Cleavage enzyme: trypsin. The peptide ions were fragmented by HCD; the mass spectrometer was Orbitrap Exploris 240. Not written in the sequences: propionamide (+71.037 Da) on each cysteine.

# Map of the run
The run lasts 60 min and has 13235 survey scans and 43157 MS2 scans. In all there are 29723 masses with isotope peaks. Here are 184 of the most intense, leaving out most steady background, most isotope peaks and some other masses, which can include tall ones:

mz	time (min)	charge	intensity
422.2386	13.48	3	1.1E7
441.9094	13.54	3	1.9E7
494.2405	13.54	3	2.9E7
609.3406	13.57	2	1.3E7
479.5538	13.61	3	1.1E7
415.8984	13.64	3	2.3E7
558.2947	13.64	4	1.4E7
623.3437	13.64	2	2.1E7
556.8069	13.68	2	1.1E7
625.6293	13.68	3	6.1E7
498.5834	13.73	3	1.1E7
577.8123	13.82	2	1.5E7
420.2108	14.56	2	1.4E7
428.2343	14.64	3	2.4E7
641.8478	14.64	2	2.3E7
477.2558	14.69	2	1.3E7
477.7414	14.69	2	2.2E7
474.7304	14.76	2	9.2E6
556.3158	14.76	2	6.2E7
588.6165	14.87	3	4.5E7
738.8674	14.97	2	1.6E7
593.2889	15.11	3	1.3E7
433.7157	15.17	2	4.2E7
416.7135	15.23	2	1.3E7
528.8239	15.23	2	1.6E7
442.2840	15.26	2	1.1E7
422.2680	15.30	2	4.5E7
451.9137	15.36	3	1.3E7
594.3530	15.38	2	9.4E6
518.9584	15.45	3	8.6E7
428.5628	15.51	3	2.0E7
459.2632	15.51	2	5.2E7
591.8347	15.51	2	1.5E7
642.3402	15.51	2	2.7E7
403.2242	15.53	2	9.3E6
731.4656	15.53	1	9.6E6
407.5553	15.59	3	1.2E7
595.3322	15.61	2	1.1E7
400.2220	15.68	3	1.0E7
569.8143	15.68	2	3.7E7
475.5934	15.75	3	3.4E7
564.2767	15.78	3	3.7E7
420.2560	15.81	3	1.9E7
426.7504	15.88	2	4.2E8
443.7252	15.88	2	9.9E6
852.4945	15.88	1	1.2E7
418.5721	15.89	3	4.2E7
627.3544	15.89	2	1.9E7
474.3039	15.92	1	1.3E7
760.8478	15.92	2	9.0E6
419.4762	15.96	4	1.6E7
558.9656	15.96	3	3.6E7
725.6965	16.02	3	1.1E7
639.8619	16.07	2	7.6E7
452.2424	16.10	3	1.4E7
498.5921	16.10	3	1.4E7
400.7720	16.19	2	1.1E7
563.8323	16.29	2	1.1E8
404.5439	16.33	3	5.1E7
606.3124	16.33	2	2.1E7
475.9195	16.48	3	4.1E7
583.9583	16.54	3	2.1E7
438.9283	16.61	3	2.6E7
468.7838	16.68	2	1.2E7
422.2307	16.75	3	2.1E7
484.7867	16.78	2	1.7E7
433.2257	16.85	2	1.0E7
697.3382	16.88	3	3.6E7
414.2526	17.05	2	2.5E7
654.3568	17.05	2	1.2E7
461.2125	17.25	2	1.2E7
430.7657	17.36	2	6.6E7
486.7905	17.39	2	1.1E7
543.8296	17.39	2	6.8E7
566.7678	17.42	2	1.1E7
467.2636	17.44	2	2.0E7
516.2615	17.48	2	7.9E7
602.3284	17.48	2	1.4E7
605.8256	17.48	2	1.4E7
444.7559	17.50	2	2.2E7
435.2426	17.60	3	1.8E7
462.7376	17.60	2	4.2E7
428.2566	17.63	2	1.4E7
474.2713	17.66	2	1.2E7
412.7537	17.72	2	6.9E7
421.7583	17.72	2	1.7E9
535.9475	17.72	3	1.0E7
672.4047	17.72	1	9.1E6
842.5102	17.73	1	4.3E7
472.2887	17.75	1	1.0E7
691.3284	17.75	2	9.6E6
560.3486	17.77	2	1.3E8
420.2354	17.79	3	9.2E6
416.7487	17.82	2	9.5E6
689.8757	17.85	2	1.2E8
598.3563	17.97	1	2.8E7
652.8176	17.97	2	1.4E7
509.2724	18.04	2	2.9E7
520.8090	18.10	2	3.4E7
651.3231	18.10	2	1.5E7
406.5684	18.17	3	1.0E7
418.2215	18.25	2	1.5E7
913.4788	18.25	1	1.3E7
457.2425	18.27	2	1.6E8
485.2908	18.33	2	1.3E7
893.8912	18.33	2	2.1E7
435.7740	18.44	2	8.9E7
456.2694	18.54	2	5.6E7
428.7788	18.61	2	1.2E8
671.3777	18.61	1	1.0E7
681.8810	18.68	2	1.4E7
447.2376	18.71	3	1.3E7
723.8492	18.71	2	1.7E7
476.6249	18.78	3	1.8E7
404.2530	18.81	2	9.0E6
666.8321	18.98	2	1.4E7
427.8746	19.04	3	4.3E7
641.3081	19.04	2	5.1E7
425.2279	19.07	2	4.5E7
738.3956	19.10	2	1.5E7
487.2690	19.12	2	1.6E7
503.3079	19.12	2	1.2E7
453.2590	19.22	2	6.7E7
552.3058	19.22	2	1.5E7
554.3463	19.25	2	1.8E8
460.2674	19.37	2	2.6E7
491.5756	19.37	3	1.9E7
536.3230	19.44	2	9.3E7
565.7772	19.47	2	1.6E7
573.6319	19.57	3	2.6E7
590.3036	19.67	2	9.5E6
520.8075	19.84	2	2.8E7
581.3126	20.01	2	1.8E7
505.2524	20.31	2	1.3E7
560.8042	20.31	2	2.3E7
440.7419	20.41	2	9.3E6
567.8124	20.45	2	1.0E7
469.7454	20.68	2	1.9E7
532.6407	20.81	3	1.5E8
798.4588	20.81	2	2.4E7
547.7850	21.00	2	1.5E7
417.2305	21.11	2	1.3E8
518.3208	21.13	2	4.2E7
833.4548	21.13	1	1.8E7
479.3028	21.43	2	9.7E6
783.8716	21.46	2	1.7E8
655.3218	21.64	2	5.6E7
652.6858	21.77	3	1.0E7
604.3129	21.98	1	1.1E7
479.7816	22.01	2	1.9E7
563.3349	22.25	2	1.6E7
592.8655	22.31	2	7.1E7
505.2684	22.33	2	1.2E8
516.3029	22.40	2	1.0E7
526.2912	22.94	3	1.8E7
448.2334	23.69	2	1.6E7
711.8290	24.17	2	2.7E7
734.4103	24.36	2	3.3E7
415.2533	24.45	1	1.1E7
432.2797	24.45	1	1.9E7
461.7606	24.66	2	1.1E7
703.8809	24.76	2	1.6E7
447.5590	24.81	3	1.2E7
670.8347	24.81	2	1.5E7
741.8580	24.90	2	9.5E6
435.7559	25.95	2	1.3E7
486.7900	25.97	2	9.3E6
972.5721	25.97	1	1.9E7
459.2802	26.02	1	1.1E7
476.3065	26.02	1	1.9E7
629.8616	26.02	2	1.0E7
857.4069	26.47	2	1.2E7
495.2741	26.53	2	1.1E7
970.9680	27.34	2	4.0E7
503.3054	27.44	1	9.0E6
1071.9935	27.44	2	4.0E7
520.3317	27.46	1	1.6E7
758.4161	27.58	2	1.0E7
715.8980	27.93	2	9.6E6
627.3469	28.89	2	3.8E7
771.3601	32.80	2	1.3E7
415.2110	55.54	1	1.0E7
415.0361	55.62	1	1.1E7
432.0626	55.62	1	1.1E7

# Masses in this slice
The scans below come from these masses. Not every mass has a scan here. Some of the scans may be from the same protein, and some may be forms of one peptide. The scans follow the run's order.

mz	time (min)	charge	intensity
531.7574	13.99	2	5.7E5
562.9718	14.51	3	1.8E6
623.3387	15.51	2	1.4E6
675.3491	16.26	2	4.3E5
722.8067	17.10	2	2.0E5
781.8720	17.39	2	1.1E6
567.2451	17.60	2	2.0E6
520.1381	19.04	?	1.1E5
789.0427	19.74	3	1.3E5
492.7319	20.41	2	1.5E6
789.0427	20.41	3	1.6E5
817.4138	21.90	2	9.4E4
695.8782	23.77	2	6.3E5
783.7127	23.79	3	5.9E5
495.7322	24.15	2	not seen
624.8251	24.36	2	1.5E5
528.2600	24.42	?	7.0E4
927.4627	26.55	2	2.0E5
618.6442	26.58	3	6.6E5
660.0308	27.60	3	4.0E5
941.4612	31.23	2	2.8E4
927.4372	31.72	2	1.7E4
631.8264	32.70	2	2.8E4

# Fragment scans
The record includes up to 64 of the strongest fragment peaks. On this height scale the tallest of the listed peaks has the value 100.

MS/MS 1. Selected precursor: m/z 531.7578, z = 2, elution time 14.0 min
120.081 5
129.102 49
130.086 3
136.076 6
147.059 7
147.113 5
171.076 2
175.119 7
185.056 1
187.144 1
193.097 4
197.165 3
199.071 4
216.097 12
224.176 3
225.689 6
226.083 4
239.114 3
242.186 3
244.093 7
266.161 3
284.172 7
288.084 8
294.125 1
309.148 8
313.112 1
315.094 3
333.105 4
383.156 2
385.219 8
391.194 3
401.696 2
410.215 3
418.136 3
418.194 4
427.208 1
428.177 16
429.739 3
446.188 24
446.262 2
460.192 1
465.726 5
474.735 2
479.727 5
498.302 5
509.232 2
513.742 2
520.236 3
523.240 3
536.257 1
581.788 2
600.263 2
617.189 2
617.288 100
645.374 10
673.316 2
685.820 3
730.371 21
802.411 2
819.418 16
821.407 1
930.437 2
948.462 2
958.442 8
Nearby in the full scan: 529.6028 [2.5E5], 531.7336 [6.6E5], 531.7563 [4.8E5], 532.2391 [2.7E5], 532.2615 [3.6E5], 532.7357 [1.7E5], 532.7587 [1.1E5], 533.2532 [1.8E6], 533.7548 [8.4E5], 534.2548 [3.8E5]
Possible identities:
1) NECFLTHK [99%]
Fragment matches:
120.081 5 Imm-F
129.102 49 y1-H2O
130.086 3 y1-NH3
136.076 6 none
147.059 7 none
147.113 5 y1
171.076 2 none
175.119 7 none
185.056 1 none
187.144 1 none
193.097 4 none
197.165 3 none
199.071 4 none
216.097 12 a2
224.176 3 none
225.689 6 none
226.083 4 b2-H2O
239.114 3 none
242.186 3 none
244.093 7 b2
266.161 3 y2-H2O
284.172 7 y2
288.084 8 none
294.125 1 none
309.148 8 none
313.112 1 none
315.094 3 none
333.105 4 none
383.156 2 none
385.219 8 y3
391.194 3 none
401.696 2 y6-NH3++
410.215 3 y6++
418.136 3 b3
418.194 4 none
427.208 1 none
428.177 16 none
429.739 3 none
446.188 24 none
446.262 2 none
460.192 1 none
465.726 5 y7-H2O++
474.735 2 y7++
479.727 5 none
498.302 5 y4
509.232 2 none
513.742 2 none
520.236 3 none
523.240 3 prec-NH3++
536.257 1 int(CFLT)
581.788 2 none
600.263 2 none
617.189 2 none
617.288 100 none
645.374 10 y5
673.316 2 none
685.820 3 none
730.371 21 none
802.411 2 none
819.418 16 y6
821.407 1 none
930.437 2 none
948.462 2 y7
958.442 8 none

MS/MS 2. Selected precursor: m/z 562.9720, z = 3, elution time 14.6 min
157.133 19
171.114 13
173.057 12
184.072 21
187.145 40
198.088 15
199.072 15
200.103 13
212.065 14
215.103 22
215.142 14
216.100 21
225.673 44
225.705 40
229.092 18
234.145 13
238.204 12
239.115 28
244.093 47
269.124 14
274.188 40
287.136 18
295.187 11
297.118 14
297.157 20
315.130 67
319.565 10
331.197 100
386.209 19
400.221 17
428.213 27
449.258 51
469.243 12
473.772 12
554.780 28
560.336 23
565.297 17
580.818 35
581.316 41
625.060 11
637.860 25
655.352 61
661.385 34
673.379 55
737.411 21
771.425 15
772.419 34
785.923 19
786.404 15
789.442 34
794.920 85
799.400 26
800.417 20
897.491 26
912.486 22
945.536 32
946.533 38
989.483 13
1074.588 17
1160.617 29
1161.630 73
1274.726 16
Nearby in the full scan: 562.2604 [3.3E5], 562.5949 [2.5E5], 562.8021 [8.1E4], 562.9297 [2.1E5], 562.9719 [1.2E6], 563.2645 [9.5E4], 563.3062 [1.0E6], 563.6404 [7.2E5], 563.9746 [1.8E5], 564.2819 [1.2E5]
Possible identities:
1) VNGAAISQGVQ[Deamidated]TTKPSK [45%]
2) VNGAAISQ[Deamidated]GVQTTKPSK [45%]
The fragments leave the site open.
Fragment matches, assuming the first:
157.133 19 none
171.114 13 none
173.057 12 none
184.072 21 none
187.145 40 none
198.088 15 none
199.072 15 none
200.103 13 none
212.065 14 none
215.103 22 none
215.142 14 none
216.100 21 none
225.673 44 none
225.705 40 none
229.092 18 none
234.145 13 y2
238.204 12 none
239.115 28 none
244.093 47 none
269.124 14 none
274.188 40 none
287.136 18 none
295.187 11 none
297.118 14 none
297.157 20 none
315.130 67 none
319.565 10 none
331.197 100 y3
386.209 19 int(ISQG)
400.221 17 none
428.213 27 none
449.258 51 none
469.243 12 none
473.772 12 y9++
554.780 28 none
560.336 23 y5
565.297 17 none
580.818 35 none
581.316 41 y11++
625.060 11 none
637.860 25 y12++
655.352 61 none
661.385 34 y6
673.379 55 y13++
737.411 21 y15++
771.425 15 none
772.419 34 y7-H2O
785.923 19 y16-NH3++
786.404 15 none
789.442 34 none
794.920 85 none
799.400 26 none
800.417 20 none
897.491 26 b10
912.486 22 none
945.536 32 none
946.533 38 y9
989.483 13 none
1074.588 17 y10
1160.617 29 none
1161.630 73 y11
1274.726 16 y12

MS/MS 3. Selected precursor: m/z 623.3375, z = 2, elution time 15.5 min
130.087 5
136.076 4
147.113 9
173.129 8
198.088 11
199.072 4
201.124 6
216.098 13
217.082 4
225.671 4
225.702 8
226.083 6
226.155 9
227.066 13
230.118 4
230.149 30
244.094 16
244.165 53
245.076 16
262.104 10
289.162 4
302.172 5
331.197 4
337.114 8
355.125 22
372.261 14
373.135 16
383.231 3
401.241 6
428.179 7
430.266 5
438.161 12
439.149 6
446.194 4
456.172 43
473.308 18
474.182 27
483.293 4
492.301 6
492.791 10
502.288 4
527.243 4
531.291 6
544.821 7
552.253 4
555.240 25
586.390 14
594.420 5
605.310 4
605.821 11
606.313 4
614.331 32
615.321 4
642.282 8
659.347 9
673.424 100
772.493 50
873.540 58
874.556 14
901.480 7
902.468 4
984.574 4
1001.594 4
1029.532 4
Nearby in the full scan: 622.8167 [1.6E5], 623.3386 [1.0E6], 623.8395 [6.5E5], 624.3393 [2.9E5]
Possible identities:
1) [Formyl]-ESQTVSITKPK [90%]
Fragment matches:
130.087 5 y1-NH3
136.076 4 none
147.113 9 y1
173.129 8 int(TV-CO)
198.088 11 int(SQ-H2O)
199.072 4 none
201.124 6 int(TV)
216.098 13 int(SQ)
217.082 4 a2
225.671 4 none
225.702 8 none
226.083 6 none
226.155 9 y2-H2O
227.066 13 b2-H2O
230.118 4 none
230.149 30 int(TK)
244.094 16 none
244.165 53 y2
245.076 16 b2
262.104 10 none
289.162 4 none
302.172 5 int(SIT)
331.197 4 none
337.114 8 none
355.125 22 b3-H2O
372.261 14 y3
373.135 16 b3
383.231 3 none
401.241 6 int(TVSI)
428.179 7 none
430.266 5 int(SITK)
438.161 12 none
439.149 6 none
446.194 4 none
456.172 43 b4-H2O
473.308 18 y4
474.182 27 b4
483.293 4 none
492.301 6 y9-H2O++
492.791 10 y9-NH3++
502.288 4 none
527.243 4 none
531.291 6 none
544.821 7 y10++
552.253 4 none
555.240 25 b5-H2O
586.390 14 y5
594.420 5 none
605.310 4 none
605.821 11 none
606.313 4 none
614.331 32 prec-H2O++
615.321 4 none
642.282 8 none
659.347 9 none
673.424 100 y6
772.493 50 y7
873.540 58 y8
874.556 14 none
901.480 7 none
902.468 4 none
984.574 4 y9-NH3
1001.594 4 y9
1029.532 4 none

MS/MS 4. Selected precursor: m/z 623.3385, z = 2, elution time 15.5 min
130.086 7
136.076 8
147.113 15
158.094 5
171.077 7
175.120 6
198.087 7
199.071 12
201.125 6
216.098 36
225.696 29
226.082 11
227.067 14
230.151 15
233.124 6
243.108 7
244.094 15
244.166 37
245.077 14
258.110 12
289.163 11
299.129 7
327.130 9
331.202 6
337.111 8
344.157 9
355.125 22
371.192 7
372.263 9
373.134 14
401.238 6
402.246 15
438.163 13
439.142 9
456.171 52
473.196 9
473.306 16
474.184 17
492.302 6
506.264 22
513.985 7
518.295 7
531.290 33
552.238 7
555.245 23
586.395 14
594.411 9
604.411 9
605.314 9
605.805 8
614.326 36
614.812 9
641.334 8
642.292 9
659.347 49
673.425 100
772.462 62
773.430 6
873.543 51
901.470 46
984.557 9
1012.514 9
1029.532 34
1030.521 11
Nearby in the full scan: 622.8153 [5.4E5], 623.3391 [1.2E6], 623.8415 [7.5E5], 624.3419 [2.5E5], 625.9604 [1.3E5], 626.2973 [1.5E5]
The same precursor as scan 3 and at about the same time. Shared peaks include scan 3's b4, y1, y2, y3, y4, y5, y6 and y8.
Possible identities:
1) [Formyl]-ESQTVSITKPK [90%]
Fragment matches:
130.086 7 y1-NH3
136.076 8 none
147.113 15 y1
158.094 5 none
171.077 7 none
175.120 6 none
198.087 7 int(SQ-H2O)
199.071 12 none
201.125 6 int(TV)
216.098 36 int(SQ)
225.696 29 none
226.082 11 none
227.067 14 b2-H2O
230.151 15 int(TK)
233.124 6 none
243.108 7 none
244.094 15 none
244.166 37 y2
245.077 14 b2
258.110 12 none
289.163 11 none
299.129 7 none
327.130 9 none
331.202 6 none
337.111 8 none
344.157 9 none
355.125 22 b3-H2O
371.192 7 none
372.263 9 y3
373.134 14 b3
401.238 6 int(TVSI)
402.246 15 none
438.163 13 none
439.142 9 none
456.171 52 b4-H2O
473.196 9 none
473.306 16 y4
474.184 17 b4
492.302 6 y9-H2O++
506.264 22 none
513.985 7 none
518.295 7 none
531.290 33 none
552.238 7 none
555.245 23 b5-H2O
586.395 14 y5
594.411 9 none
604.411 9 none
605.314 9 none
605.805 8 none
614.326 36 none
614.812 9 none
641.334 8 none
642.292 9 none
659.347 49 none
673.425 100 y6
772.462 62 none
773.430 6 none
873.543 51 y8
901.470 46 none
984.557 9 none
1012.514 9 none
1029.532 34 none
1030.521 11 none

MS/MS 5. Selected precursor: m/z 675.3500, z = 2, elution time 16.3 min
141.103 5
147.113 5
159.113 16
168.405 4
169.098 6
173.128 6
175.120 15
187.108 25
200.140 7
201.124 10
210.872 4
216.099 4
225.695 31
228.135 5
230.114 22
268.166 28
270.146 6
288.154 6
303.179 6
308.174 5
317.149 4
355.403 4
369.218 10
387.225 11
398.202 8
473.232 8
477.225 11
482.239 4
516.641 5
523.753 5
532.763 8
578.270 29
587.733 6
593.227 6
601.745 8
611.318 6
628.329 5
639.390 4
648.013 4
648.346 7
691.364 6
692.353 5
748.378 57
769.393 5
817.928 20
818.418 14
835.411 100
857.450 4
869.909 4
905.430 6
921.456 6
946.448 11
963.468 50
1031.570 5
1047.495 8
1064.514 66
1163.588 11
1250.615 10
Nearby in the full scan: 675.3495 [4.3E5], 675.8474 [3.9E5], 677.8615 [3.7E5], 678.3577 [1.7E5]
Possible identities:
1) VSVTQSGLTCQR [90%]
Fragment matches:
141.103 5 none
147.113 5 none
159.113 16 a2
168.405 4 none
169.098 6 b2-H2O
173.128 6 int(VT-CO)
175.120 15 y1
187.108 25 b2
200.140 7 none
201.124 10 int(VT)
210.872 4 none
216.099 4 int(QS)
225.695 31 none
228.135 5 none
230.114 22 int(TQ)
268.166 28 b3-H2O
270.146 6 int(SVT-H2O)
288.154 6 int(SVT)
303.179 6 y2
308.174 5 none
317.149 4 none
355.403 4 none
369.218 10 b4-H2O
387.225 11 b4
398.202 8 none
473.232 8 y8-H2O++
477.225 11 y3
482.239 4 y8++
516.641 5 none
523.753 5 y9-H2O++
532.763 8 y9++
578.270 29 y4
587.733 6 none
593.227 6 none
601.745 8 none
611.318 6 none
628.329 5 none
639.390 4 none
648.013 4 none
648.346 7 none
691.364 6 y5
692.353 5 none
748.378 57 y6
769.393 5 none
817.928 20 none
818.418 14 none
835.411 100 y7
857.450 4 none
869.909 4 none
905.430 6 none
921.456 6 none
946.448 11 y8-NH3
963.468 50 y8
1031.570 5 none
1047.495 8 none
1064.514 66 y9
1163.588 11 y10
1250.615 10 y11

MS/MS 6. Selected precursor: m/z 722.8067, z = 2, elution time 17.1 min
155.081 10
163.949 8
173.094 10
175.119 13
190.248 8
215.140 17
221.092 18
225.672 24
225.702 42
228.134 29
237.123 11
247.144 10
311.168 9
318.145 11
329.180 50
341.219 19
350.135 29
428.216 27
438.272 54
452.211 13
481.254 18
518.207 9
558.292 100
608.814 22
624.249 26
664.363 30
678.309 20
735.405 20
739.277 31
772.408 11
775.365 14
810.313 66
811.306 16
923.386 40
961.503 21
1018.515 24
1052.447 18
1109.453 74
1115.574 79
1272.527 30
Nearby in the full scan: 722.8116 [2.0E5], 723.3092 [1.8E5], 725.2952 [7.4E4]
Possible identities:
1) ATYGELADCCEK [99%]
Fragment matches:
155.081 10 b2-H2O
163.949 8 none
173.094 10 b2
175.119 13 none
190.248 8 none
215.140 17 none
221.092 18 none
225.672 24 none
225.702 42 none
228.134 29 none
237.123 11 none
247.144 10 none
311.168 9 none
318.145 11 b3-H2O
329.180 50 none
341.219 19 none
350.135 29 int(YGE)
428.216 27 none
438.272 54 none
452.211 13 none
481.254 18 none
518.207 9 y8-NH3++
558.292 100 none
608.814 22 none
624.249 26 y4
664.363 30 none
678.309 20 none
735.405 20 none
739.277 31 y5
772.408 11 none
775.365 14 none
810.313 66 y6
811.306 16 none
923.386 40 y7
961.503 21 none
1018.515 24 none
1052.447 18 y8
1109.453 74 y9
1115.574 79 none
1272.527 30 y10

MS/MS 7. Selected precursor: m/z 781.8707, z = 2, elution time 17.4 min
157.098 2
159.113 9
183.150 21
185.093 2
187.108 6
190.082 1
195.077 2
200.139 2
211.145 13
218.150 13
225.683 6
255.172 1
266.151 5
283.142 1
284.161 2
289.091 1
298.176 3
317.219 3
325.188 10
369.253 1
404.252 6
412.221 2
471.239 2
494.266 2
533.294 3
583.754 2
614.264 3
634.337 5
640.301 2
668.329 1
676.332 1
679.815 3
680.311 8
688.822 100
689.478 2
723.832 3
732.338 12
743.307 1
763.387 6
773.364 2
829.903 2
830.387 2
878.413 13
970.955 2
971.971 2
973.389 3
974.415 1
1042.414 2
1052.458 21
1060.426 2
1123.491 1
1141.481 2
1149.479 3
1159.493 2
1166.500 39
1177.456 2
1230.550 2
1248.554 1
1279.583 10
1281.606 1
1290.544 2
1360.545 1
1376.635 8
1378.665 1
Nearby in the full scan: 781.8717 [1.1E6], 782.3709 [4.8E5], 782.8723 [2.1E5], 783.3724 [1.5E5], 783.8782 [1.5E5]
Possible identities:
1) VSPLNCDETESVAK [99%]
Fragment matches:
157.098 2 int(SP-CO)
159.113 9 a2
183.150 21 int(PL-CO)
185.093 2 int(SP)
187.108 6 b2
190.082 1 none
195.077 2 none
200.139 2 y2-H2O
211.145 13 int(PL)
218.150 13 y2
225.683 6 none
255.172 1 none
266.151 5 b3-H2O
283.142 1 none
284.161 2 b3
289.091 1 none
298.176 3 int(SPL)
317.219 3 y3
325.188 10 int(PLN)
369.253 1 none
404.252 6 y4
412.221 2 int(SPLN)
471.239 2 none
494.266 2 b5-NH3
533.294 3 y5
583.754 2 y10++
614.264 3 int(PLNCD)
634.337 5 y6
640.301 2 y11++
668.329 1 none
676.332 1 none
679.815 3 y12-H2O++
680.311 8 y12-NH3++
688.822 100 y12++
689.478 2 none
723.832 3 y13-NH3++
732.338 12 y13++
743.307 1 int(PLNCDE)
763.387 6 y7
773.364 2 prec-NH3++
829.903 2 none
830.387 2 none
878.413 13 y8
970.955 2 none
971.971 2 none
973.389 3 none
974.415 1 none
1042.414 2 none
1052.458 21 y9
1060.426 2 none
1123.491 1 none
1141.481 2 b10-H2O
1149.479 3 y10-NH3
1159.493 2 b10
1166.500 39 y10
1177.456 2 none
1230.550 2 none
1248.554 1 none
1279.583 10 y11
1281.606 1 none
1290.544 2 none
1360.545 1 none
1376.635 8 y12
1378.665 1 none

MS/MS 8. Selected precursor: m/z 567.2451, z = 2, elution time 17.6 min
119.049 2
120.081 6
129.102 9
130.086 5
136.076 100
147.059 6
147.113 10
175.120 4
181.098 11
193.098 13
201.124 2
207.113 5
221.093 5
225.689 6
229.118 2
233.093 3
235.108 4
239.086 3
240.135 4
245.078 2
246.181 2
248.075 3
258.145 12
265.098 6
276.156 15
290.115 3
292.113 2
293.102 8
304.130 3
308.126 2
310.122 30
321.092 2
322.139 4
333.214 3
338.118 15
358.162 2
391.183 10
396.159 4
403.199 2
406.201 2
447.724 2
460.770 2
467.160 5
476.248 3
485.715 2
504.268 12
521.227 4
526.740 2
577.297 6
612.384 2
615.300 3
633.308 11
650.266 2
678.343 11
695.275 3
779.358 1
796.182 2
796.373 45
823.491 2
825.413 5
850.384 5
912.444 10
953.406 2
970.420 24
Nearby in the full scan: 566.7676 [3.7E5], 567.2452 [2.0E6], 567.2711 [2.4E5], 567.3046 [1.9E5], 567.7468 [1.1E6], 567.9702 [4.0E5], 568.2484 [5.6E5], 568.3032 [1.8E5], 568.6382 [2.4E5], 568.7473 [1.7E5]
Possible identities:
1) YCYELDEK [99%]
Fragment matches:
119.049 2 none
120.081 6 none
129.102 9 y1-H2O
130.086 5 y1-NH3
136.076 100 Imm-Y
147.059 6 none
147.113 10 y1
175.120 4 none
181.098 11 none
193.098 13 none
201.124 2 int(LD-CO)
207.113 5 none
221.093 5 none
225.689 6 none
229.118 2 int(LD)
233.093 3 none
235.108 4 none
239.086 3 none
240.135 4 none
245.078 2 int(DE)
246.181 2 none
248.075 3 none
258.145 12 y2-H2O
265.098 6 none
276.156 15 y2
290.115 3 none
292.113 2 none
293.102 8 none
304.130 3 none
308.126 2 none
310.122 30 a2
321.092 2 none
322.139 4 none
333.214 3 none
338.118 15 b2
358.162 2 int(ELD)
391.183 10 y3
396.159 4 none
403.199 2 none
406.201 2 int(YEL)
447.724 2 none
460.770 2 none
467.160 5 int(CYE)
476.248 3 none
485.715 2 y7++
504.268 12 y4
521.227 4 int(YELD)
526.740 2 none
577.297 6 none
612.384 2 none
615.300 3 y5-H2O
633.308 11 y5
650.266 2 none
678.343 11 none
695.275 3 none
779.358 1 none
796.182 2 none
796.373 45 y6
823.491 2 none
825.413 5 none
850.384 5 none
912.444 10 none
953.406 2 none
970.420 24 y7
Further peaks fit a co-eluting peptide: GYSFTTTAER [z=2] - y1 175.120, b2 221.093, b3 308.126, y4 476.248, y5 577.297, y6 678.343, y7 825.413, y8 912.444

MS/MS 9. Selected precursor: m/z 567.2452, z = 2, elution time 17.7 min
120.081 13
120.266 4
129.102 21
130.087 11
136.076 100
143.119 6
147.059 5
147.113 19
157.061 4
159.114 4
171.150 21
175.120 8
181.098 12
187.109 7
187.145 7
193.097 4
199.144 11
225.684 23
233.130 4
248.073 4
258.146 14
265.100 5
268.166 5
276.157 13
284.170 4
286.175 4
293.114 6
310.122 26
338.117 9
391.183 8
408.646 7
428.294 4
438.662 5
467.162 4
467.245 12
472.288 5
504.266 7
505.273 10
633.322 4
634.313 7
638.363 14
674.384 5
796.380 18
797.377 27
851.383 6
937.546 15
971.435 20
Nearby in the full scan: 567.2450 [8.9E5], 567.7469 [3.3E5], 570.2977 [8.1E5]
The same precursor as scan 8 and at about the same time. Shared peaks include scan 8's b2, y1, y2, y3, y4, y5 and y6.
Possible identities:
1) YCYELDEK [99%]
Fragment matches:
120.081 13 none
120.266 4 none
129.102 21 y1-H2O
130.087 11 y1-NH3
136.076 100 Imm-Y
143.119 6 none
147.059 5 none
147.113 19 y1
157.061 4 none
159.114 4 none
171.150 21 none
175.120 8 none
181.098 12 none
187.109 7 none
187.145 7 none
193.097 4 none
199.144 11 none
225.684 23 none
233.130 4 none
248.073 4 none
258.146 14 y2-H2O
265.100 5 none
268.166 5 none
276.157 13 y2
284.170 4 none
286.175 4 none
293.114 6 int(YE)
310.122 26 a2
338.117 9 b2
391.183 8 y3
408.646 7 none
428.294 4 none
438.662 5 none
467.162 4 int(CYE)
467.245 12 none
472.288 5 none
504.266 7 y4
505.273 10 none
633.322 4 y5
634.313 7 none
638.363 14 none
674.384 5 none
796.380 18 y6
797.377 27 none
851.383 6 none
937.546 15 none
971.435 20 none

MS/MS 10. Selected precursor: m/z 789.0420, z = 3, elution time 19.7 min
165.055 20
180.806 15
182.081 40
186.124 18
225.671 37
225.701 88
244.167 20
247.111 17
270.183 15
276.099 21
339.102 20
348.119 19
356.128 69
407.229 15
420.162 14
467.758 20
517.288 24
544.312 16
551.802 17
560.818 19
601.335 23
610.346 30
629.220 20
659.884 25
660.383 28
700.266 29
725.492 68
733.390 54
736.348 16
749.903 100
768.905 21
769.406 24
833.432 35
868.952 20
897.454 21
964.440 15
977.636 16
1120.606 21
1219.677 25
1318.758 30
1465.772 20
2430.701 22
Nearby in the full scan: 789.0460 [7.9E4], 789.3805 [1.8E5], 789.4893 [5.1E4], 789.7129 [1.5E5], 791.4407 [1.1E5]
Possible identities:
1) LSGKPTHVNVSVVM[Oxidation]AEADGTCY [99%]
Fragment matches:
165.055 20 none
180.806 15 none
182.081 40 y1
186.124 18 int(GK)
225.671 37 none
225.701 88 none
244.167 20 none
247.111 17 int(VM[Oxidation])
270.183 15 none
276.099 21 int(TC)
339.102 20 none
348.119 19 int(M[Oxidation]AE)
356.128 69 y2
407.229 15 none
420.162 14 none
467.758 20 b9++
517.288 24 b10++
544.312 16 none
551.802 17 b11-H2O++
560.818 19 b11++
601.335 23 b12-H2O++
610.346 30 b12++
629.220 20 y5
659.884 25 b13++
660.383 28 b13++ M+1
700.266 29 y6
725.492 68 none
733.390 54 b14++
736.348 16 none
749.903 100 none
768.905 21 b15++
769.406 24 b15++ M+1
833.432 35 b16++
868.952 20 b17++
897.454 21 none
964.440 15 none
977.636 16 none
1120.606 21 b11
1219.677 25 b12
1318.758 30 b13
1465.772 20 b14
2430.701 22 none

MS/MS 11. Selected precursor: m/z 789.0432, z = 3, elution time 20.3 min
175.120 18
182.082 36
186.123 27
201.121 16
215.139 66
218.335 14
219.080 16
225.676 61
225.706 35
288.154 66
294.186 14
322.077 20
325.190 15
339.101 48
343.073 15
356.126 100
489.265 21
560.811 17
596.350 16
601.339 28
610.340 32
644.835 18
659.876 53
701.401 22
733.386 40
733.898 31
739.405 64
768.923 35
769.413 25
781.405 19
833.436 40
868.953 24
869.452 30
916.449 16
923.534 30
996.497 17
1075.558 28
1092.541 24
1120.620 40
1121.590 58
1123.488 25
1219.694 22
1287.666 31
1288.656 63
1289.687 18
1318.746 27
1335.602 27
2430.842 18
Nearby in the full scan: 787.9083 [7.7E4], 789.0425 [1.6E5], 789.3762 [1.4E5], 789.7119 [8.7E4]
The same precursor as scan 10. Shared peaks include scan 10's b13, b13++, b14++, b15++, b16++, b17++, y1 and y2.
Possible identities:
1) LSGKPTHVNVSVVM[Oxidation]AEADGTCY [90%]
Fragment matches:
175.120 18 none
182.082 36 y1
186.123 27 none
201.121 16 b2
215.139 66 none
218.335 14 none
219.080 16 none
225.676 61 none
225.706 35 none
288.154 66 none
294.186 14 none
322.077 20 none
325.190 15 none
339.101 48 none
343.073 15 none
356.126 100 y2
489.265 21 none
560.811 17 b11++
596.350 16 none
601.339 28 b12-H2O++
610.340 32 b12++
644.835 18 none
659.876 53 b13++
701.401 22 none
733.386 40 b14++
733.898 31 none
739.405 64 none
768.923 35 b15++
769.413 25 none
781.405 19 none
833.436 40 b16++
868.953 24 b17++
869.452 30 b17++ M+1
916.449 16 none
923.534 30 none
996.497 17 b20-H2O++
1075.558 28 none
1092.541 24 b21++
1120.620 40 b11
1121.590 58 none
1123.488 25 none
1219.694 22 b12
1287.666 31 none
1288.656 63 none
1289.687 18 none
1318.746 27 b13
1335.602 27 none
2430.842 18 none

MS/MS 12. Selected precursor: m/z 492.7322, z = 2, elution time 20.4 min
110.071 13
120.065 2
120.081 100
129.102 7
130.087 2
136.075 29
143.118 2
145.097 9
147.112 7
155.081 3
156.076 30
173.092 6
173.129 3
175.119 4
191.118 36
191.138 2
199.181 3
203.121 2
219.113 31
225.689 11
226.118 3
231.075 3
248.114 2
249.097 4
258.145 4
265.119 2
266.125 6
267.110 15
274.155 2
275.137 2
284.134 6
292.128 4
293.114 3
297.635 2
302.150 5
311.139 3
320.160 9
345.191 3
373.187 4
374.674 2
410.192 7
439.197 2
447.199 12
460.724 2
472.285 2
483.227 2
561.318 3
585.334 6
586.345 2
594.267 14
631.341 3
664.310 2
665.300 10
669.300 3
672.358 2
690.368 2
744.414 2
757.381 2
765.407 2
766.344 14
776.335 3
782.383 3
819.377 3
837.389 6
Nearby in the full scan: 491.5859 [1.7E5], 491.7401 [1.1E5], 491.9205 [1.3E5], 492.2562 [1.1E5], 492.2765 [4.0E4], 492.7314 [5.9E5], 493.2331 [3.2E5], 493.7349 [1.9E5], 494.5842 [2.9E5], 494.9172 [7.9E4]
Possible identities:
1) FATAFYQH [99%]
Fragment matches:
110.071 13 Imm-H
120.065 2 none
120.081 100 Imm-F
129.102 7 none
130.087 2 none
136.075 29 Imm-Y
143.118 2 none
145.097 9 int(AT-CO)
147.112 7 none
155.081 3 int(AT-H2O)
156.076 30 y1
173.092 6 int(AT)
173.129 3 none
175.119 4 none
191.118 36 a2
191.138 2 none
199.181 3 none
203.121 2 none
219.113 31 b2
225.689 11 none
226.118 3 none
231.075 3 none
248.114 2 none
249.097 4 none
258.145 4 none
265.119 2 none
266.125 6 y2-H2O
267.110 15 y2-NH3
274.155 2 none
275.137 2 none
284.134 6 y2
292.128 4 int(YQ)
293.114 3 none
297.635 2 y4++
302.150 5 b3-H2O
311.139 3 int(FY)
320.160 9 b3
345.191 3 none
373.187 4 b4-H2O
374.674 2 y6-H2O++
410.192 7 y7-H2O++
439.197 2 int(FYQ)
447.199 12 y3
460.724 2 none
472.285 2 none
483.227 2 none
561.318 3 none
585.334 6 none
586.345 2 none
594.267 14 y4
631.341 3 none
664.310 2 none
665.300 10 y5
669.300 3 none
672.358 2 none
690.368 2 none
744.414 2 none
757.381 2 none
765.407 2 none
766.344 14 y6
776.335 3 none
782.383 3 none
819.377 3 y7-H2O
837.389 6 y7

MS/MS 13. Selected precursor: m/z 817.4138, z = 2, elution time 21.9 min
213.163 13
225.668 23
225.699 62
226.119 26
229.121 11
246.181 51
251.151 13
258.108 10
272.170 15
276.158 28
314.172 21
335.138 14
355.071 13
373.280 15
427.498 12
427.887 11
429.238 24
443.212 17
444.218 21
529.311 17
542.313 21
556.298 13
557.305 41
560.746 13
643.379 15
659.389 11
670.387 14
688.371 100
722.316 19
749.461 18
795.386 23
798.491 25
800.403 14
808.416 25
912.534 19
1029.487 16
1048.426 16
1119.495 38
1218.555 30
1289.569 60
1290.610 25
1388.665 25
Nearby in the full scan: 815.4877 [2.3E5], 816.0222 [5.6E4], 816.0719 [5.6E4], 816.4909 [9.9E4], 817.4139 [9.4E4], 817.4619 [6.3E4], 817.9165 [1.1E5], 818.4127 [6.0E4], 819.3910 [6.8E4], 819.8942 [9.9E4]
Possible identities:
1) [Formyl]-TEPQTHYYAVAVVK [90%]
Fragment matches:
213.163 13 none
225.668 23 none
225.699 62 none
226.119 26 int(PQ)
229.121 11 none
246.181 51 y2
251.151 13 none
258.108 10 none
272.170 15 none
276.158 28 none
314.172 21 none
335.138 14 none
355.071 13 none
373.280 15 none
427.498 12 none
427.887 11 none
429.238 24 none
443.212 17 none
444.218 21 none
529.311 17 none
542.313 21 none
556.298 13 none
557.305 41 none
560.746 13 none
643.379 15 none
659.389 11 none
670.387 14 none
688.371 100 y12++
722.316 19 b6
749.461 18 y7
795.386 23 none
798.491 25 none
800.403 14 none
808.416 25 prec-H2O++
912.534 19 y8
1029.487 16 none
1048.426 16 b8
1119.495 38 b9
1218.555 30 b10
1289.569 60 b11
1290.610 25 none
1388.665 25 b12

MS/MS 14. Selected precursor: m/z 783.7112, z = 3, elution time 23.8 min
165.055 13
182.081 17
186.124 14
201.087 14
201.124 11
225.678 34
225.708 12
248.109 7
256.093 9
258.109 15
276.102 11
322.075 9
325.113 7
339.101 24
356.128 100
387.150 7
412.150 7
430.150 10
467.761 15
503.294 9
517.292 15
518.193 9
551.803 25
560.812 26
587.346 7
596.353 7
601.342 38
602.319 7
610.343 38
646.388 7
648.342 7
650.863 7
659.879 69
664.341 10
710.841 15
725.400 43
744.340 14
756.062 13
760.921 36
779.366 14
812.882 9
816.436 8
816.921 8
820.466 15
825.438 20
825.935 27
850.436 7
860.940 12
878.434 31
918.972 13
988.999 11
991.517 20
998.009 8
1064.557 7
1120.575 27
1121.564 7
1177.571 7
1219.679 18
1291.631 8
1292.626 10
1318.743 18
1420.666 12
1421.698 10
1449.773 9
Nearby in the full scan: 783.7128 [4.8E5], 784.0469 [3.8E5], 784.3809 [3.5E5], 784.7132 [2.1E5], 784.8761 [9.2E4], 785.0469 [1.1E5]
Against scan 10, the neutral mass is about 15.99 Da lighter. Recurring here: scan 10's b10++, b11++, b12, b12++, b13, b13++, y1 and y2. Shifted by that mass, divided by the ion's charge: that scan's b14 to 1449.773, b14++ to 725.400, b15++ to 760.921, b16++ to 825.438.
Possible identities:
1) LSGKPTHVNVSVVMAEADGTCY [99%]
Fragment matches:
165.055 13 none
182.081 17 y1
186.124 14 int(GK)
201.087 14 int(AE)
201.124 11 b2
225.678 34 none
225.708 12 none
248.109 7 none
256.093 9 none
258.109 15 none
276.102 11 int(TC)
322.075 9 none
325.113 7 none
339.101 24 none
356.128 100 y2
387.150 7 int(AEAD)
412.150 7 none
430.150 10 none
467.761 15 b9++
503.294 9 none
517.292 15 b10++
518.193 9 none
551.803 25 b11-H2O++
560.812 26 b11++
587.346 7 none
596.353 7 none
601.342 38 b12-H2O++
602.319 7 none
610.343 38 b12++
646.388 7 none
648.342 7 none
650.863 7 b13-H2O++
659.879 69 b13++
664.341 10 none
710.841 15 none
725.400 43 b14++
744.340 14 none
756.062 13 none
760.921 36 b15++
779.366 14 none
812.882 9 none
816.436 8 b16-H2O++
816.921 8 b16-NH3++
820.466 15 b8
825.438 20 b16++
825.935 27 b16++ M+1
850.436 7 none
860.940 12 none
878.434 31 none
918.972 13 none
988.999 11 b20-NH3++
991.517 20 none
998.009 8 none
1064.557 7 none
1120.575 27 none
1121.564 7 none
1177.571 7 none
1219.679 18 b12
1291.631 8 none
1292.626 10 none
1318.743 18 b13
1420.666 12 none
1421.698 10 none
1449.773 9 b14

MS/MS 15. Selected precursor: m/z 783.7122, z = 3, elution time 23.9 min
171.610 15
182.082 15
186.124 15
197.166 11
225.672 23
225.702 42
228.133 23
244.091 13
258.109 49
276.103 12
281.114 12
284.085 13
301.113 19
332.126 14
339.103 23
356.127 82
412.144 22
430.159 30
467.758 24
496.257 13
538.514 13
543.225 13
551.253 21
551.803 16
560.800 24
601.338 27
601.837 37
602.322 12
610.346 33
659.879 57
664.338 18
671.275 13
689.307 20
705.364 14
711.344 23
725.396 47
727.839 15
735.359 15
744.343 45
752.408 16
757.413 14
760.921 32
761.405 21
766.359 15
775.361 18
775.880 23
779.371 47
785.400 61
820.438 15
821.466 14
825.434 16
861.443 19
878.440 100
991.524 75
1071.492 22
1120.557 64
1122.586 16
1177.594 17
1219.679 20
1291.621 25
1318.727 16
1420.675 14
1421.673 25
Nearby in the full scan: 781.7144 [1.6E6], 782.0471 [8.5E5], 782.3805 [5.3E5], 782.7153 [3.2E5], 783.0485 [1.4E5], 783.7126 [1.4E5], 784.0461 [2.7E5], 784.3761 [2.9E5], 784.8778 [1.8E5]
The same precursor as scan 14 and at about the same time. The peaks in common include scan 14's b12++, b13, b13++, b14++, b15++, b16++, y1 and y2.
Possible identities:
1) LSGKPTHVNVSVVMAEADGTCY [90%]
Fragment matches:
171.610 15 none
182.082 15 y1
186.124 15 none
197.166 11 none
225.672 23 none
225.702 42 none
228.133 23 none
244.091 13 int(ADG)
258.109 49 none
276.103 12 none
281.114 12 none
284.085 13 none
301.113 19 none
332.126 14 int(MAE)
339.103 23 none
356.127 82 y2
412.144 22 none
430.159 30 none
467.758 24 b9++
496.257 13 none
538.514 13 none
543.225 13 none
551.253 21 none
551.803 16 b11-H2O++
560.800 24 b11++
601.338 27 b12-H2O++
601.837 37 b12-NH3++
602.322 12 none
610.346 33 b12++
659.879 57 b13++
664.338 18 none
671.275 13 none
689.307 20 none
705.364 14 none
711.344 23 none
725.396 47 b14++
727.839 15 none
735.359 15 none
744.343 45 none
752.408 16 b15-NH3++
757.413 14 none
760.921 32 b15++
761.405 21 none
766.359 15 none
775.361 18 none
775.880 23 none
779.371 47 none
785.400 61 none
820.438 15 none
821.466 14 none
825.434 16 b16++
861.443 19 none
878.440 100 none
991.524 75 none
1071.492 22 none
1120.557 64 none
1122.586 16 none
1177.594 17 none
1219.679 20 b12
1291.621 25 none
1318.727 16 b13
1420.675 14 none
1421.673 25 none

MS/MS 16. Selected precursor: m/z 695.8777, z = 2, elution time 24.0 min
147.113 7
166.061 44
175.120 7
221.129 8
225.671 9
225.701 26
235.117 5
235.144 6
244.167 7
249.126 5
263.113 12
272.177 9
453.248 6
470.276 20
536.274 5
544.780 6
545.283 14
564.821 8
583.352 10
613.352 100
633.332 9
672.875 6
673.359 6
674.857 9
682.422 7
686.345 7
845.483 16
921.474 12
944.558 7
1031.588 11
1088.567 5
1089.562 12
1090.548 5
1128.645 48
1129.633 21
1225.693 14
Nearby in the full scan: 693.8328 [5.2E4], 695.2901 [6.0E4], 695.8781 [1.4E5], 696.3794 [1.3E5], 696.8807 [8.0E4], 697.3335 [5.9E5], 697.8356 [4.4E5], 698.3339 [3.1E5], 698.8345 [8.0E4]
Possible identities:
1) [Formyl]-HPPSVYVLPPTR [80%]
Fragment matches:
147.113 7 none
166.061 44 b1
175.120 7 y1
221.129 8 none
225.671 9 none
225.701 26 none
235.117 5 a2
235.144 6 none
244.167 7 none
249.126 5 none
263.113 12 b2
272.177 9 none
453.248 6 y4-NH3
470.276 20 y4
536.274 5 none
544.780 6 none
545.283 14 none
564.821 8 y10++
583.352 10 y5
613.352 100 y11++
633.332 9 none
672.875 6 none
673.359 6 none
674.857 9 none
682.422 7 y6
686.345 7 none
845.483 16 y7
921.474 12 b8
944.558 7 y8
1031.588 11 y9
1088.567 5 none
1089.562 12 none
1090.548 5 none
1128.645 48 y10
1129.633 21 none
1225.693 14 y11

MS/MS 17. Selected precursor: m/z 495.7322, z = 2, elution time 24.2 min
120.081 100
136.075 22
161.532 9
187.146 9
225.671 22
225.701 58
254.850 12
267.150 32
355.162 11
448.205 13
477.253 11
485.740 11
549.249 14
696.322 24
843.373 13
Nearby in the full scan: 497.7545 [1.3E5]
Possible identities:
1) FFFTN[Deamidated]GEK [95%]
Fragment matches:
120.081 100 Imm-F
136.075 22 none
161.532 9 none
187.146 9 none
225.671 22 none
225.701 58 none
254.850 12 none
267.150 32 a2
355.162 11 none
448.205 13 y4
477.253 11 none
485.740 11 none
549.249 14 y5
696.322 24 y6
843.373 13 y7

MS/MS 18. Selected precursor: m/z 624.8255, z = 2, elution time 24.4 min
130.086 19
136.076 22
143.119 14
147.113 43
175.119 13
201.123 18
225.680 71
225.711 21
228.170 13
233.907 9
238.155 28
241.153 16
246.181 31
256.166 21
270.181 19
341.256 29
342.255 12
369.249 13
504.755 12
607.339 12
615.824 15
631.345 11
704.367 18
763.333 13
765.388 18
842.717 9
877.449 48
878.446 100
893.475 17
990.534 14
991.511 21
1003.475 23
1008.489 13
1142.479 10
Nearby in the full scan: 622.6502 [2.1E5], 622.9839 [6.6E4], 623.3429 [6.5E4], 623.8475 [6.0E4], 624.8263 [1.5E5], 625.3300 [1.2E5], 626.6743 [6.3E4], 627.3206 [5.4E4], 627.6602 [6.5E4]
Possible identities:
1) [Formyl]-LVDKFQEDVK [85%]
Fragment matches:
130.086 19 y1-NH3
136.076 22 none
143.119 14 none
147.113 43 y1
175.119 13 none
201.123 18 none
225.680 71 none
225.711 21 none
228.170 13 y2-H2O
233.907 9 none
238.155 28 none
241.153 16 b2
246.181 31 y2
256.166 21 none
270.181 19 none
341.256 29 none
342.255 12 none
369.249 13 none
504.755 12 y8++
607.339 12 none
615.824 15 prec-H2O++
631.345 11 b5
704.367 18 none
763.333 13 none
765.388 18 y6
842.717 9 none
877.449 48 none
878.446 100 none
893.475 17 y7
990.534 14 none
991.511 21 none
1003.475 23 b8
1008.489 13 y8
1142.479 10 none

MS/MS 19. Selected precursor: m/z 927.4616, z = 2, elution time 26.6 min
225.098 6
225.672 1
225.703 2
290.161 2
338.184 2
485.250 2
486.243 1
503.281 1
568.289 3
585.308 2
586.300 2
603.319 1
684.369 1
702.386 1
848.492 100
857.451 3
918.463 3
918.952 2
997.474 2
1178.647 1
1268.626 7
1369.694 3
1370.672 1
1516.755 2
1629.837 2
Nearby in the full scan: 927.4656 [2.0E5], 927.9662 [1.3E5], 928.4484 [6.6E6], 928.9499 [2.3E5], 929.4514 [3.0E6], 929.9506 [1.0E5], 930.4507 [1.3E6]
Possible identities:
1) HSIFTPEANPWANLEK [90%]
Fragment matches:
225.098 6 b2
225.672 1 none
225.703 2 none
290.161 2 none
338.184 2 b3
485.250 2 b4
486.243 1 y8++
503.281 1 y4
568.289 3 b5-H2O
585.308 2 none
586.300 2 b5
603.319 1 none
684.369 1 none
702.386 1 none
848.492 100 none
857.451 3 y7
918.463 3 prec-H2O++
918.952 2 prec-NH3++
997.474 2 b9
1178.647 1 none
1268.626 7 y11
1369.694 3 y12
1370.672 1 none
1516.755 2 y13
1629.837 2 y14

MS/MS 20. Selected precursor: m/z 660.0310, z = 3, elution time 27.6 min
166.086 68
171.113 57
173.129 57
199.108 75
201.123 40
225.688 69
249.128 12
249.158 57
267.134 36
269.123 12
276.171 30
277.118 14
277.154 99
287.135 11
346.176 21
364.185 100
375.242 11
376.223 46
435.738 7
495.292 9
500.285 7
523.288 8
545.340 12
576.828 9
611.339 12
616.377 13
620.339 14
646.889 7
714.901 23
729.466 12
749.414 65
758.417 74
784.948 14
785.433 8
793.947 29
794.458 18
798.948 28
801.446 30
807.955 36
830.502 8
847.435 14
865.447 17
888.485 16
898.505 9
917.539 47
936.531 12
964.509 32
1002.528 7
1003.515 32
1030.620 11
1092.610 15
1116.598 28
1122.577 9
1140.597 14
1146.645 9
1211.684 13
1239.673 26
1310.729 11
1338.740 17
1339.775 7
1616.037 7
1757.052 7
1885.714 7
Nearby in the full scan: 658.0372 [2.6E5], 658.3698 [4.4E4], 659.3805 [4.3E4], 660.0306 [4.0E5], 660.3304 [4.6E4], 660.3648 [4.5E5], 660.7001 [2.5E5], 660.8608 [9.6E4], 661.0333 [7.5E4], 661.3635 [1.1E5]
Possible identities:
1) YLVFKPLREPGQSVPTF [99%]
Fragment matches:
166.086 68 y1
171.113 57 int(PT-CO)
173.129 57 none
199.108 75 int(PT)
201.123 40 none
225.688 69 none
249.128 12 y2-H2O
249.158 57 a2
267.134 36 y2
269.123 12 none
276.171 30 int(FK)
277.118 14 none
277.154 99 b2
287.135 11 none
346.176 21 y3-H2O
364.185 100 y3
375.242 11 none
376.223 46 b3
435.738 7 none
495.292 9 a4
500.285 7 none
523.288 8 b4
545.340 12 none
576.828 9 none
611.339 12 none
616.377 13 none
620.339 14 none
646.889 7 none
714.901 23 b12++
729.466 12 none
749.414 65 b13-H2O++
758.417 74 b13++
784.948 14 none
785.433 8 none
793.947 29 none
794.458 18 none
798.948 28 b14-H2O++
801.446 30 none
807.955 36 b14++
830.502 8 none
847.435 14 none
865.447 17 none
888.485 16 none
898.505 9 b16-NH3++
917.539 47 none
936.531 12 none
964.509 32 none
1002.528 7 none
1003.515 32 none
1030.620 11 none
1092.610 15 none
1116.598 28 none
1122.577 9 none
1140.597 14 none
1146.645 9 b9
1211.684 13 none
1239.673 26 none
1310.729 11 none
1338.740 17 none
1339.775 7 none
1616.037 7 none
1757.052 7 none
1885.714 7 none

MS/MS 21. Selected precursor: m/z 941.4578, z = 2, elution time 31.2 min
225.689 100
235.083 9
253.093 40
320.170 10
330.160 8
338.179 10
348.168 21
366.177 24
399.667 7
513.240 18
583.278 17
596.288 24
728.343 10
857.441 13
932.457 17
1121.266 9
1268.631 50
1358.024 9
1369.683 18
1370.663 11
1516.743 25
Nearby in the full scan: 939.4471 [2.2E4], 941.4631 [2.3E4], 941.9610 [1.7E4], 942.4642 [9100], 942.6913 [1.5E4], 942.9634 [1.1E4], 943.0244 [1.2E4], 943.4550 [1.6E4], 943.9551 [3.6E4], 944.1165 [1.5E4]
Possible identities:
1) [Formyl]-HSIFTPEANPWANLEK [40%]
Fragment matches:
225.689 100 none
235.083 9 b2-H2O
253.093 40 b2
320.170 10 none
330.160 8 none
338.179 10 a3
348.168 21 b3-H2O
366.177 24 b3
399.667 7 none
513.240 18 b4
583.278 17 none
596.288 24 b5-H2O
728.343 10 none
857.441 13 y7
932.457 17 prec-H2O++
1121.266 9 none
1268.631 50 y11
1358.024 9 none
1369.683 18 y12
1370.663 11 none
1516.743 25 y13

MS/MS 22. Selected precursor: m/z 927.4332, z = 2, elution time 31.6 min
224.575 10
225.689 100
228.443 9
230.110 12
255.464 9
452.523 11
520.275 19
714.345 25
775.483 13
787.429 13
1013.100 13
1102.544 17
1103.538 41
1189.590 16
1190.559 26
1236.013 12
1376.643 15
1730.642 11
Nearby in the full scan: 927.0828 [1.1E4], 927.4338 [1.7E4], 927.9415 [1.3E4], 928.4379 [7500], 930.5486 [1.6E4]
Possible identities:
1) GATFTWSPLSGNDPFQ[Deamidated]K [85%]
Fragment matches:
224.575 10 none
225.689 100 none
228.443 9 none
230.110 12 b3
255.464 9 none
452.523 11 none
520.275 19 y4
714.345 25 none
775.483 13 none
787.429 13 none
1013.100 13 none
1102.544 17 none
1103.538 41 y10
1189.590 16 none
1190.559 26 y11
1236.013 12 none
1376.643 15 y12
1730.642 11 none

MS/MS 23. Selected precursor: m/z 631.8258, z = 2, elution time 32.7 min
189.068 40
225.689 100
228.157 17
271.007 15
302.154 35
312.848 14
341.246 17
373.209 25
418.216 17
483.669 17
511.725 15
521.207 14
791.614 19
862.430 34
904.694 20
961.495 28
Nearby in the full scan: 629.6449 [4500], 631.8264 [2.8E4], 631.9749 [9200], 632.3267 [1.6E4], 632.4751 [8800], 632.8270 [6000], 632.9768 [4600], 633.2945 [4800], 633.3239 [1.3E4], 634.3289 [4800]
Possible identities:
1) MGLVDLFNPEK [85%]
Fragment matches:
189.068 40 b2
225.689 100 none
228.157 17 none
271.007 15 none
302.154 35 b3
312.848 14 none
341.246 17 none
373.209 25 y3
418.216 17 none
483.669 17 none
511.725 15 none
521.207 14 none
791.614 19 none
862.430 34 y7
904.694 20 none
961.495 28 y8

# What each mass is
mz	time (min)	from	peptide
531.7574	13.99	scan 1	NECFLTHK
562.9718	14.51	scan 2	VNGAAISQGVQ[Deamidated]TTKPSK (site uncertain)
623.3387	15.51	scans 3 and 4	[Formyl]-ESQTVSITKPK
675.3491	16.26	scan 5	VSVTQSGLTCQR
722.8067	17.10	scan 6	ATYGELADCCEK
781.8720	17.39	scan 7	VSPLNCDETESVAK
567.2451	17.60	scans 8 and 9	YCYELDEK
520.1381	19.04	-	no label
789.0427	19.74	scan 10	LSGKPTHVNVSVVM[Oxidation]AEADGTCY
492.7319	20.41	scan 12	FATAFYQH
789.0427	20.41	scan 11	LSGKPTHVNVSVVM[Oxidation]AEADGTCY
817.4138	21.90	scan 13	[Formyl]-TEPQTHYYAVAVVK
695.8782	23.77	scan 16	[Formyl]-HPPSVYVLPPTR (uncertain)
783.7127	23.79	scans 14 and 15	LSGKPTHVNVSVVMAEADGTCY
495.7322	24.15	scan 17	FFFTN[Deamidated]GEK
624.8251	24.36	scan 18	[Formyl]-LVDKFQEDVK
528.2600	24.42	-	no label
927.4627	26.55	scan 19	HSIFTPEANPWANLEK
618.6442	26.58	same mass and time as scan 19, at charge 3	HSIFTPEANPWANLEK
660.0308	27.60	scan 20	YLVFKPLREPGQSVPTF
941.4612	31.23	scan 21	[Formyl]-HSIFTPEANPWANLEK (only a guess)
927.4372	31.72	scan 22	GATFTWSPLSGNDPFQ[Deamidated]K
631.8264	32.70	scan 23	MGLVDLFNPEK